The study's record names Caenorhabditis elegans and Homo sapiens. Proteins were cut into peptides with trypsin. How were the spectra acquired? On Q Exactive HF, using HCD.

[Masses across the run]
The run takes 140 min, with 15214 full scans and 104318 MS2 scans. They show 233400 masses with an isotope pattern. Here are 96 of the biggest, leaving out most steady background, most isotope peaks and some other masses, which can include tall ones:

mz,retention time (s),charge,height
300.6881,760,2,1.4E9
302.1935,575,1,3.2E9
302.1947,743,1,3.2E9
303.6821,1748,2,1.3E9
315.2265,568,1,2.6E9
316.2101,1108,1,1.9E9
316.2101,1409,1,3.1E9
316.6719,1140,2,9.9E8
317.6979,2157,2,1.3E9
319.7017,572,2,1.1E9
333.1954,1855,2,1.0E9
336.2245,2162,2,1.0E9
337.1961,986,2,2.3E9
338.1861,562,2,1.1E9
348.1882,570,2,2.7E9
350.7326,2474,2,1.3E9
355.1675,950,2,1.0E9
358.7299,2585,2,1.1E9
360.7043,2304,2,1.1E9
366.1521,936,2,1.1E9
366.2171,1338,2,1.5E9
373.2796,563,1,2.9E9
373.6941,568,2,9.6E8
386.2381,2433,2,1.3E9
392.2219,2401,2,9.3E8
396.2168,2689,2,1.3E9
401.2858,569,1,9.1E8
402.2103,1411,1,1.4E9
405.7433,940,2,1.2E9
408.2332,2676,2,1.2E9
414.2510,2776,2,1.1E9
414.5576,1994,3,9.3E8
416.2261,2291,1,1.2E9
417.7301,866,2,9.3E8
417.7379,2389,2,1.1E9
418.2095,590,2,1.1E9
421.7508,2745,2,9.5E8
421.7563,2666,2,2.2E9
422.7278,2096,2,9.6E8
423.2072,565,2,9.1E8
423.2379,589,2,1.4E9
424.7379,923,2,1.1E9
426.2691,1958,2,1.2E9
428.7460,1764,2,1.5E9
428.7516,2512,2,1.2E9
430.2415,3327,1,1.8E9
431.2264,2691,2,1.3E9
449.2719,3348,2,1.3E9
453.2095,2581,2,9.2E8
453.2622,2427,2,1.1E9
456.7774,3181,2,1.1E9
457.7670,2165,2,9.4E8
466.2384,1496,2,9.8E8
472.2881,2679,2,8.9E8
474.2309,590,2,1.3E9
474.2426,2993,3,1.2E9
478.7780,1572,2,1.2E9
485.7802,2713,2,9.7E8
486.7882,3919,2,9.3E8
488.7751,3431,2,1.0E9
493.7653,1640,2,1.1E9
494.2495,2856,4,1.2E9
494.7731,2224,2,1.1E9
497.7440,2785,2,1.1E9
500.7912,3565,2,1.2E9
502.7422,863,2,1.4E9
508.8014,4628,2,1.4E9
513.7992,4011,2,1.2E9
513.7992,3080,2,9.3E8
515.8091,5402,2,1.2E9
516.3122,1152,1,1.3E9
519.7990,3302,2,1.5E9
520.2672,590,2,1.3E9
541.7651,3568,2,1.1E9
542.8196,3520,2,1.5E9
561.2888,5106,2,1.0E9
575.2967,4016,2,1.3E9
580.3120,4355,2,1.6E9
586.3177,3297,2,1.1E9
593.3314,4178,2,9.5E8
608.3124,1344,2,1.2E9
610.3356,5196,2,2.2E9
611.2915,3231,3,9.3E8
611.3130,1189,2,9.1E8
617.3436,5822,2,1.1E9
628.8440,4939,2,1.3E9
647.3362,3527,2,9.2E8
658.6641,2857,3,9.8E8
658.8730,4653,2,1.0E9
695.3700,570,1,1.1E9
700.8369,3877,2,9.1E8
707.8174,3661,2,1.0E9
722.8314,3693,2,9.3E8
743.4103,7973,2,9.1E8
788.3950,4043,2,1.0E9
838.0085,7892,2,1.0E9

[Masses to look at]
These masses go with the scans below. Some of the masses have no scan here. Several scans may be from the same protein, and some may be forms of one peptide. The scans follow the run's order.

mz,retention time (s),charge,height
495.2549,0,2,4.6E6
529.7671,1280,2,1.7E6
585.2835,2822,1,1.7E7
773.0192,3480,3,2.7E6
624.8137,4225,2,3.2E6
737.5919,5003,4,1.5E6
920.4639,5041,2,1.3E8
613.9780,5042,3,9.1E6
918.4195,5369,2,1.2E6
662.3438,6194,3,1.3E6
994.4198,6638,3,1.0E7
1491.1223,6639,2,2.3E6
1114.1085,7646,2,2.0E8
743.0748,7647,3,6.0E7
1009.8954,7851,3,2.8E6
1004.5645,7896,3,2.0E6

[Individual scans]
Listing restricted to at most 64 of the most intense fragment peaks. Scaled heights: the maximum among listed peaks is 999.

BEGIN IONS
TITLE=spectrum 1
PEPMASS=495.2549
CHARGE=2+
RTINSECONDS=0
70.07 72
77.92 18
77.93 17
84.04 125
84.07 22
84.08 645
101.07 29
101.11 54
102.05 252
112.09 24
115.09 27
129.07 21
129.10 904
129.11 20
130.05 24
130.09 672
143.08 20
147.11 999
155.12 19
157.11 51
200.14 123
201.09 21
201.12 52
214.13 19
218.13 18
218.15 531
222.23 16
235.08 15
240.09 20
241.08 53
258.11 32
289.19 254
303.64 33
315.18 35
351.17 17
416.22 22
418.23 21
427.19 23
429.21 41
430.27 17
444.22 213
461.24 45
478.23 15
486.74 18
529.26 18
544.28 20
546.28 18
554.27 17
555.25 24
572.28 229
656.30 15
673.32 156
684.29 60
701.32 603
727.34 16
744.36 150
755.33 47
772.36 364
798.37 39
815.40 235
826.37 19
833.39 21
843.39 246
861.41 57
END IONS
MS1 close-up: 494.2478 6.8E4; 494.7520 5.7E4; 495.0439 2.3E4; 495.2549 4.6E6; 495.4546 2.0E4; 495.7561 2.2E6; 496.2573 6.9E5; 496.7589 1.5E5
Fragment annotation: [(147.11, "y1"), (218.15, "y2"), (289.19, "y3"), (418.23, "y4"), (546.28, "y5"), (214.13, "b2"), (315.18, "b3"), (444.22, "b4"), (572.28, "b5"), (701.32, "b6"), (351.17, "b6^2"), (772.36, "b7"), (843.39, "b8"), (129.10, "y1-18"), (130.09, "y1-17"), (200.14, "y2-18"), (201.12, "y2-17"), (529.26, "y5-17"), (427.19, "b4-17"), (554.27, "b5-18"), (555.25, "b5-17"), (684.29, "b6-17"), (755.33, "b7-17"), (826.37, "b8-17"), (416.22, "a4"), (544.28, "a5"), (673.32, "a6"), (744.36, "a7"), (815.40, "a8"), (486.74, "precursor-17^2"), (115.09, "int(AA-28)"), (143.08, "int(AA)"), (201.09, "int(EA)"), (258.11, "int(EQ)"), (84.04, "imm. E-18"), (84.08, "imm. K-17"), (101.07, "imm. Q"), (101.11, "imm. K"), (102.05, "imm. E"), (112.09, "imm. R-17")]
Call: RGTEQEAAK
Posterior probability: 0.99
Runners-up: n/a

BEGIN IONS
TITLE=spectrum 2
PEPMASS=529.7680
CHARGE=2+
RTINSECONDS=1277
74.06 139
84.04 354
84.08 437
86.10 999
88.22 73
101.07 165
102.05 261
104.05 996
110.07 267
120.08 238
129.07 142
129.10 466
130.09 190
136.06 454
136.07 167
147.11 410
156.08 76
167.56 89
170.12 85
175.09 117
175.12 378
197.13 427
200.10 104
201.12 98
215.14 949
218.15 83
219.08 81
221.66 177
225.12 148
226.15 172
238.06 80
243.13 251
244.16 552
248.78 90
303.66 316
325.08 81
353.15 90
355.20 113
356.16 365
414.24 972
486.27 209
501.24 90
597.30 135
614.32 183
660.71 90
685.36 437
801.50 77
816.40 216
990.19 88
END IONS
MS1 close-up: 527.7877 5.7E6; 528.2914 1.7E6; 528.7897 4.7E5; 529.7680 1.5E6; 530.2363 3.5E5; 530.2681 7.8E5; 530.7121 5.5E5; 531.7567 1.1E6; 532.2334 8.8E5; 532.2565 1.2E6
Fragment annotation: [(147.11, "y1"), (244.16, "y2"), (486.27, "y4"), (614.32, "y5"), (685.36, "y6"), (816.40, "y7"), (243.13, "b2"), (129.10, "y1-18"), (130.09, "y1-17"), (226.15, "y2-18"), (355.20, "y3-17"), (597.30, "y5-17"), (225.12, "b2-18"), (356.16, "b3-18"), (102.05, "a1"), (215.14, "a2"), (200.10, "int(AQ)"), (84.04, "imm. E-18"), (84.08, "imm. K-17"), (86.10, "imm. L/I"), (101.07, "imm. Q"), (104.05, "imm. M")]
Call: ELMAQNQPK
Posterior probability: 0.99
Runners-up: n/a

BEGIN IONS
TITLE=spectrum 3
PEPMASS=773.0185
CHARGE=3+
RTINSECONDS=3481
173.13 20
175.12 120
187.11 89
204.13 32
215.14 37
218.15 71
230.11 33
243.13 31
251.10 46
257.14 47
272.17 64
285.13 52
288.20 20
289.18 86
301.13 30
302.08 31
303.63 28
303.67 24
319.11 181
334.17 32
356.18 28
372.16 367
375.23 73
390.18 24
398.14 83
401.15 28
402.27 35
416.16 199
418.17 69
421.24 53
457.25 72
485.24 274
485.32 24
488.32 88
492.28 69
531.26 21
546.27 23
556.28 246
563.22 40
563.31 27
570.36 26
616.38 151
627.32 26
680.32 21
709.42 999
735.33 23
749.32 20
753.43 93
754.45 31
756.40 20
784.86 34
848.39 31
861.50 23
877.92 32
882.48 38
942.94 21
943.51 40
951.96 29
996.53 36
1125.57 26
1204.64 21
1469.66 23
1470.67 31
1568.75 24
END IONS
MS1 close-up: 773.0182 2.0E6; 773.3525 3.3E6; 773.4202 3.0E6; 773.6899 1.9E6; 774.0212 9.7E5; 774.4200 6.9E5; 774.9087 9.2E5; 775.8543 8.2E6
Fragment annotation: [(175.12, "y1"), (288.20, "y2"), (375.23, "y3"), (488.32, "y4"), (616.38, "y5"), (753.43, "y6"), (882.48, "y7"), (996.53, "y8"), (1125.57, "y9"), (1469.66, "y12"), (735.33, "y12^2"), (784.86, "y13^2"), (877.92, "y14^2"), (680.32, "y16^3"), (416.16, "b3"), (563.22, "b4"), (749.32, "b5"), (848.39, "b6"), (942.94, "y15-17^2"), (398.14, "b3-18"), (251.10, "a2"), (1470.67, "y12 iso1")]
Call: DYHFK[+58.0055]VDNDENEHQLSLR
Posterior probability: 0.75
Runners-up: n/a

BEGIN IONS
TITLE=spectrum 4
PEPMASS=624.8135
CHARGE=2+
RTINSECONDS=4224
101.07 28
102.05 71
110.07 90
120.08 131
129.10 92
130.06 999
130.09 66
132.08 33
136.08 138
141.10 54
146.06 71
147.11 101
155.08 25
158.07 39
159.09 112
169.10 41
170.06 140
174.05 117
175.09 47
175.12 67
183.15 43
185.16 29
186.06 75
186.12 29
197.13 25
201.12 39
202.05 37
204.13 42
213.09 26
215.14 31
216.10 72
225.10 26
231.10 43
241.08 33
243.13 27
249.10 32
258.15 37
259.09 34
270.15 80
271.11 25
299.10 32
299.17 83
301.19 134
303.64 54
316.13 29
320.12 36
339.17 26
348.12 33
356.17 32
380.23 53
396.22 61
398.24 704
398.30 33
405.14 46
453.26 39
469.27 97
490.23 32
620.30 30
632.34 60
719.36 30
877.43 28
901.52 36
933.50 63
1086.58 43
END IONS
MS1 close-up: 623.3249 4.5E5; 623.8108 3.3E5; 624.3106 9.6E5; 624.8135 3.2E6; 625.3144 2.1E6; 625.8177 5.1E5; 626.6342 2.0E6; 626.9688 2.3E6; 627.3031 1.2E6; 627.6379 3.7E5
Fragment annotation: nothing assigned
Call: unassigned

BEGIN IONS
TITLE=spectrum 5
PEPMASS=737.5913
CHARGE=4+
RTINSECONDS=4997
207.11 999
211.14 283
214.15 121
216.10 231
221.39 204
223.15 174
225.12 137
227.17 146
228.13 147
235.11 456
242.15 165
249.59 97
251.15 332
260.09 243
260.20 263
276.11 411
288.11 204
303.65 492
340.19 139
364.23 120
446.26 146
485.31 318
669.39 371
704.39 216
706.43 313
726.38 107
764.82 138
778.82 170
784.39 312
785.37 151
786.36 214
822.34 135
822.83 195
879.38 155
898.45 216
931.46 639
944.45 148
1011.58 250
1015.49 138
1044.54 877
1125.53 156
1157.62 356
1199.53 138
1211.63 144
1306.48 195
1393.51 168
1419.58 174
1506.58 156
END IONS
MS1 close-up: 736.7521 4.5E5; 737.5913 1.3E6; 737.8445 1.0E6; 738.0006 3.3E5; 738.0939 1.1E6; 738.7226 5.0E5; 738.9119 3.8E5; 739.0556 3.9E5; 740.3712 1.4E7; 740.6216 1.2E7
Fragment annotation: nothing assigned
Call: unidentified

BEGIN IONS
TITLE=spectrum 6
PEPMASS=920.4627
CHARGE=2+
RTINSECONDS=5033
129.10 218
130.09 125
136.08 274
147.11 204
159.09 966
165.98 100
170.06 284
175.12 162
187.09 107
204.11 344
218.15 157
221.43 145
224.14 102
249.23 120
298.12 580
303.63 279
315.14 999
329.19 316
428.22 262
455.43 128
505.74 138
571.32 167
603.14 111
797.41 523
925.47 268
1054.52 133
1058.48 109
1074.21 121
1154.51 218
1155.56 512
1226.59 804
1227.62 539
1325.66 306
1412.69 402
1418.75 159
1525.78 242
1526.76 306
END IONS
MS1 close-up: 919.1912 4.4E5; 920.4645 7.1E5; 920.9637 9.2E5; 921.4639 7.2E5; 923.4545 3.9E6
Fragment annotation: [(175.12, "y1"), (329.19, "y3"), (571.32, "y5"), (797.41, "y7"), (925.47, "y8"), (1054.52, "y9"), (1155.56, "y10"), (1226.59, "y11"), (1325.66, "y12"), (1412.69, "y13"), (1525.78, "y14"), (315.14, "b2"), (428.22, "b3"), (298.12, "b2-17"), (159.09, "imm. W")]
Call: WQLSVATEQPELEGPR
Posterior probability: 0.99
Runners-up: n/a

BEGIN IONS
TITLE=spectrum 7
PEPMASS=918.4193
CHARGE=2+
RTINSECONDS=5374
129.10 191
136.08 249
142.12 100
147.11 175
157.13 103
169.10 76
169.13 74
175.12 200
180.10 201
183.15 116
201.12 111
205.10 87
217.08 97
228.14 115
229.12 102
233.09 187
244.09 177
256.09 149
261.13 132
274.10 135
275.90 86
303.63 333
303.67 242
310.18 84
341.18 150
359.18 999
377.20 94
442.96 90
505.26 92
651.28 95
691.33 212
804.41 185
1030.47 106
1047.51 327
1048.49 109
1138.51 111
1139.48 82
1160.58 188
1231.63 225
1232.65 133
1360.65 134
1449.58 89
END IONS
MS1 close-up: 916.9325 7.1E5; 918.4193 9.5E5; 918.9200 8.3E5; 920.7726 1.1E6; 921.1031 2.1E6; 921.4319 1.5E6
Fragment annotation: [(175.12, "y1"), (377.20, "y2"), (505.26, "y3"), (691.33, "y4"), (804.41, "y5"), (1047.51, "y7"), (1160.58, "y8"), (1231.63, "y9"), (1360.65, "y10"), (233.09, "b2"), (359.18, "y2-18"), (1030.47, "y7-17"), (205.10, "a2")]
Call: MTDQEAIQDLWQW[+15.9949]R
Posterior probability: 0.90
Runners-up: n/a

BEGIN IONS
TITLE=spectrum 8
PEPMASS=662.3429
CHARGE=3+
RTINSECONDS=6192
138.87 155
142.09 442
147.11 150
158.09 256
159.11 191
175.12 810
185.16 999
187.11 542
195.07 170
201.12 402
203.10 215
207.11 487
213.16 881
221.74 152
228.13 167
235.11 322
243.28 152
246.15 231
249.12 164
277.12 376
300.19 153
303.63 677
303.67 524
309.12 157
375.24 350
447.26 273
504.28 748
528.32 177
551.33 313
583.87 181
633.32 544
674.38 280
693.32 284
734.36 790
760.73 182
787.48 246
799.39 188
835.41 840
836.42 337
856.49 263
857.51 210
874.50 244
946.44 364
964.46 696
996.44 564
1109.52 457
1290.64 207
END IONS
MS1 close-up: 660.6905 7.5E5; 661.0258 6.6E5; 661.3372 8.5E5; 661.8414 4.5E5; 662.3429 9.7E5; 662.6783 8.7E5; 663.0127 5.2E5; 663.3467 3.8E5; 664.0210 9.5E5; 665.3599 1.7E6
Fragment annotation: [(175.12, "y1"), (375.24, "y3"), (504.28, "y4"), (633.32, "y5"), (734.36, "y6"), (835.41, "y7"), (964.46, "y8"), (300.19, "b2"), (447.26, "b3"), (674.38, "b6"), (787.48, "b7"), (874.50, "b8"), (158.09, "y1-17"), (946.44, "y8-18"), (142.09, "b2-17^2"), (856.49, "b8-18"), (159.11, "a1"), (201.12, "int(LS)"), (203.10, "int(TT)"), (207.11, "int(SF-28)"), (228.13, "int(IGG)"), (235.11, "int(SF)"), (249.12, "int(FE-28)"), (277.12, "int(FE)")]
Call: K[+58.0055]LFIGGLSFETTEESLR
Posterior probability: 0.75
Runners-up: n/a

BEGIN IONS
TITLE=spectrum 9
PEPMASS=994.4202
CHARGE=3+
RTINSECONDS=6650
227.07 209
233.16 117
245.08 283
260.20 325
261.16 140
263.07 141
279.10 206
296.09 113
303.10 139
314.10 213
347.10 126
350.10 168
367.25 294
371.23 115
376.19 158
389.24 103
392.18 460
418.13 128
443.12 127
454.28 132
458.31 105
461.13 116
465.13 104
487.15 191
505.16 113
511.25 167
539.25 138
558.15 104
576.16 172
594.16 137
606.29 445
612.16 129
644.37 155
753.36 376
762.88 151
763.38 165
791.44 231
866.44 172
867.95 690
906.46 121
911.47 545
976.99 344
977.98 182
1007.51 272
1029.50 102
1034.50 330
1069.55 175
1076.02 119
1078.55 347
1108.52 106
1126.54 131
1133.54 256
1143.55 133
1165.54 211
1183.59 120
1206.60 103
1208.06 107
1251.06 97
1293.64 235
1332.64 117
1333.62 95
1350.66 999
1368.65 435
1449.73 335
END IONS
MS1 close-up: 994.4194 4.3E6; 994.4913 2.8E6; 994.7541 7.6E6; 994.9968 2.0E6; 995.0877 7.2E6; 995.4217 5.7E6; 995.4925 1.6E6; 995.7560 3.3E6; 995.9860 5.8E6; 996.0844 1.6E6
Fragment annotation: [(260.20, "y2"), (389.24, "y3"), (606.29, "y5"), (753.36, "y6"), (866.44, "y7"), (1029.50, "y8"), (1143.55, "y9"), (1368.65, "y11"), (762.88, "y12^2"), (867.95, "y14^2"), (911.47, "y15^2"), (976.99, "y16^2"), (1034.50, "y17^2"), (1165.54, "y19^2"), (303.10, "b2"), (418.13, "b3"), (505.16, "b4"), (371.23, "y3-18"), (1350.66, "y11-18"), (487.15, "b4-18"), (227.07, "int(ED-18)"), (233.16, "int(LF-28)"), (245.08, "int(ED)"), (261.16, "int(LF)"), (263.07, "int(M[+15.9949]D)"), (347.10, "int(GC[+57.0215]E)"), (350.10, "int(DSM[+15.9949])"), (367.25, "int(PLR)"), (454.28, "int(SPLR)"), (465.13, "int(DSM[+15.9949]D)"), (763.38, "y12^2 iso1")]
Call: [+42.0106]-MEDSM[+15.9949]DM[+15.9949]DMSPLRPQNYLFGC[+57.0215]ELK
Posterior probability: 0.98
Runners-up: n/a

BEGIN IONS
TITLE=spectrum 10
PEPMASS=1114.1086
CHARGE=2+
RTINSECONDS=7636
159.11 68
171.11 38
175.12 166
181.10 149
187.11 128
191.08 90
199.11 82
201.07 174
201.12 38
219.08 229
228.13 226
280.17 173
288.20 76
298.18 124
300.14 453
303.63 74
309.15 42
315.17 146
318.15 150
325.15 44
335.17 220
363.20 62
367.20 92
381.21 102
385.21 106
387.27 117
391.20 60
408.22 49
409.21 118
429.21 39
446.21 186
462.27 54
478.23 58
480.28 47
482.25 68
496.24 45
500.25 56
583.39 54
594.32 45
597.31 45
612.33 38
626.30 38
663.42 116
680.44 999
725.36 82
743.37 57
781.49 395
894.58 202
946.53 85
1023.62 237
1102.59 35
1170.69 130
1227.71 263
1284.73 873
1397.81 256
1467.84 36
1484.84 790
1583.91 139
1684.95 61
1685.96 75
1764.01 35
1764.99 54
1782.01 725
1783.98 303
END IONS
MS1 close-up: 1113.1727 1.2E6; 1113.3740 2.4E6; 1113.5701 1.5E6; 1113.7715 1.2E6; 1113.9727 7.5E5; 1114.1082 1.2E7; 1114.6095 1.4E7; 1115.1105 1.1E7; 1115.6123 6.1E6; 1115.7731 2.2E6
Fragment annotation: [(175.12, "y1"), (288.20, "y2"), (387.27, "y3"), (583.39, "y5"), (680.44, "y6"), (781.49, "y7"), (894.58, "y8"), (1023.62, "y9"), (1170.69, "y10"), (1227.71, "y11"), (1284.73, "y12"), (1397.81, "y13"), (1484.84, "y14"), (1583.91, "y15"), (1684.95, "y16"), (1782.01, "y17"), (219.08, "b2"), (318.15, "b3"), (446.21, "b4"), (743.37, "b7"), (663.42, "y6-17"), (1764.01, "y17-18"), (1764.99, "y17-17"), (946.53, "y18-18^2"), (201.07, "b2-18"), (300.14, "b3-18"), (626.30, "b6-18"), (725.36, "b7-18"), (191.08, "a2"), (159.11, "int(SV-28)"), (171.11, "int(LG)"), (181.10, "int(PT-18)"), (187.11, "int(SV)"), (199.11, "int(PT)"), (201.12, "int(TV)"), (228.13, "int(VQ)"), (280.17, "int(PTV-18)"), (298.18, "int(PTV)"), (315.17, "int(SVQ)"), (385.21, "int(PTVS)"), (1685.96, "y16 iso1")]
Call: MSVQPTVSLGGFEITPPVVLR
Posterior probability: 0.99
Runners-up: n/a

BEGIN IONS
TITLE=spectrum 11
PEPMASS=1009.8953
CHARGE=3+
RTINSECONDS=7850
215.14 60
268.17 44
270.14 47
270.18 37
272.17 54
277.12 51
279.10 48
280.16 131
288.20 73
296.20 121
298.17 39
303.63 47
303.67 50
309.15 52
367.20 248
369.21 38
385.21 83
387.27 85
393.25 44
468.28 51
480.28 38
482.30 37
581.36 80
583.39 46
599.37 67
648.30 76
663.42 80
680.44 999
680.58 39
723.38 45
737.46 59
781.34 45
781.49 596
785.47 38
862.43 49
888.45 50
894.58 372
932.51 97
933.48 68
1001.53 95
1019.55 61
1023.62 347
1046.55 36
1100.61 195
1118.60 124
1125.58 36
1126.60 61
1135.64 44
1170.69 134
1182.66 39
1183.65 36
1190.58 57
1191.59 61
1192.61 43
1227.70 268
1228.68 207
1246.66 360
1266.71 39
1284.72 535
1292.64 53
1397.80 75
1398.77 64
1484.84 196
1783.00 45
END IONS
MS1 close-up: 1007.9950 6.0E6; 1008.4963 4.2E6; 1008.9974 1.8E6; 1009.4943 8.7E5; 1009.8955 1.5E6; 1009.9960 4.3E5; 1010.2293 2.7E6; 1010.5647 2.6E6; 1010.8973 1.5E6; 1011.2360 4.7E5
Compared with scan 10, the neutral mass is about 800.46 Da heavier. Recurring here: scan 10's y7, y8, y9, y10, y11, y12, y13 and y14. Shifted by that mass: that scan's b2 to 1019.55 (b9 here), b3 to 1118.60 (b10 here), b4 to 1246.66 (b11 here).
Fragment annotation: [(288.20, "y2"), (387.27, "y3"), (583.39, "y5"), (680.44, "y6"), (781.49, "y7"), (894.58, "y8"), (1023.62, "y9"), (1170.69, "y10"), (1227.70, "y11"), (1284.72, "y12"), (1397.80, "y13"), (1484.84, "y14"), (599.37, "b6"), (785.47, "b7"), (393.25, "b7^2"), (932.51, "b8"), (1019.55, "b9"), (1118.60, "b10"), (1246.66, "b11"), (663.42, "y6-17"), (1266.71, "y12-18"), (296.20, "b3-18"), (468.28, "b5-18"), (581.36, "b6-18"), (1001.53, "b9-18"), (1100.61, "b10-18"), (1182.66, "b11-64"), (215.14, "int(TL)"), (277.12, "int(FE)"), (280.16, "int(PTV-18)"), (298.17, "int(PTV)"), (385.21, "int(PTVS)")]
Call: VTLATLK[+58.0055]M[+15.9949]SVQPTVSLGGFEITPPVVLR
Posterior probability: 0.75
Runners-up: n/a

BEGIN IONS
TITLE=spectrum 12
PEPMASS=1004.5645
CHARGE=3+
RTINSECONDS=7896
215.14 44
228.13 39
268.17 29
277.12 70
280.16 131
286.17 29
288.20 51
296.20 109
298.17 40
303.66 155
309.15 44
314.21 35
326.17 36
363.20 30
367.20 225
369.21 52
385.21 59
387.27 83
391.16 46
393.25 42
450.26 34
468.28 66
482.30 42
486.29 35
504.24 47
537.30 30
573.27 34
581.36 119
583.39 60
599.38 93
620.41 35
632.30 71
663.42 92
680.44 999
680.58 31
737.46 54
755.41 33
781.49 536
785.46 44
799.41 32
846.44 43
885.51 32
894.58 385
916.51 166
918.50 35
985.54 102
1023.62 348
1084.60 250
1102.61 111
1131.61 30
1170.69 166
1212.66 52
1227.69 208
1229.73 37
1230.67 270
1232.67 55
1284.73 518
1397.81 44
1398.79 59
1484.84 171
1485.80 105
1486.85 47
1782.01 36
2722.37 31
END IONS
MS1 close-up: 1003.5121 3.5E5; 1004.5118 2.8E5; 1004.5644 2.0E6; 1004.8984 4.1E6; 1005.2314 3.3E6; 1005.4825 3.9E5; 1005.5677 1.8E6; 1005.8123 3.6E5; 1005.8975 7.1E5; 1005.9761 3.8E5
Relative to scan 10, this peptide measures about 784.47 Da heavier. The peaks in common include that scan's y8, y9, y10, y11, y12, y13, y14 and y17. Shifted by that mass: that scan's b3 to 1102.61 (b10 here), b4 to 1230.67 (b11 here).
Fragment annotation: [(288.20, "y2"), (387.27, "y3"), (583.39, "y5"), (680.44, "y6"), (781.49, "y7"), (894.58, "y8"), (1023.62, "y9"), (1170.69, "y10"), (1227.69, "y11"), (1284.73, "y12"), (1397.81, "y13"), (1484.84, "y14"), (1782.01, "y17"), (314.21, "b3"), (486.29, "b5"), (599.38, "b6"), (785.46, "b7"), (916.51, "b8"), (1102.61, "b10"), (1230.67, "b11"), (663.42, "y6-17"), (296.20, "b3-18"), (468.28, "b5-18"), (581.36, "b6-18"), (985.54, "b9-18"), (1084.60, "b10-18"), (1212.66, "b11-18"), (755.41, "b14-18^2"), (215.14, "int(TL)"), (228.13, "int(VQ)"), (268.17, "int(TLA-18)"), (277.12, "int(FE)"), (280.16, "int(PTV-18)"), (286.17, "int(TLA)"), (298.17, "int(PTV)"), (385.21, "int(PTVS)"), (393.25, "int(PPVV)")]
Call: VTLATLK[+58.0055]MSVQPTVSLGGFEITPPVVLR
Posterior probability: 0.75
Runners-up: n/a

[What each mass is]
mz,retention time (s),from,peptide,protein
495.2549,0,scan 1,RGTEQEAAK,THRAP3
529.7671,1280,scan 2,ELMAQNQPK,EXTL3
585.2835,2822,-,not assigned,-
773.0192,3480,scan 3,DYHFK[+58.0055]VDNDENEHQLSLR (uncertain),"NPM1, if the peptide is right"
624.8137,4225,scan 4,not assigned,-
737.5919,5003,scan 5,not assigned,-
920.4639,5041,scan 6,WQLSVATEQPELEGPR,DDX21
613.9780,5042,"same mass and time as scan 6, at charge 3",WQLSVATEQPELEGPR,DDX21
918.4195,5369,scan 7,MTDQEAIQDLWQW[+15.9949]R,NPM1
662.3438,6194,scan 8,K[+58.0055]LFIGGLSFETTEESLR (uncertain),"HNRNPA2B1, if the peptide is right"
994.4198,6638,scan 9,[+42.0106]-MEDSM[+15.9949]DM[+15.9949]DMSPLRPQNYLFGC[+57.0215]ELK,NPM1
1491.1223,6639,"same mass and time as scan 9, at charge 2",[+42.0106]-MEDSM[+15.9949]DM[+15.9949]DMSPLRPQNYLFGC[+57.0215]ELK,NPM1
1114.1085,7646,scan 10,MSVQPTVSLGGFEITPPVVLR,NPM1
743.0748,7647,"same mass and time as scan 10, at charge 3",MSVQPTVSLGGFEITPPVVLR,NPM1
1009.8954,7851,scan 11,VTLATLK[+58.0055]M[+15.9949]SVQPTVSLGGFEITPPVVLR (uncertain),"NPM1, if the peptide is right"
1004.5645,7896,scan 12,VTLATLK[+58.0055]MSVQPTVSLGGFEITPPVVLR (uncertain),"NPM1, if the peptide is right"

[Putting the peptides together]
- Scans 7, 9 and 10: 3 peptides of Nucleophosmin (NPM1, P06748, Homo sapiens). These scans cover residues 1-24, 81-101 and 278-291 of its 294 residues. Scans 3, 11 and 12 may belong here too.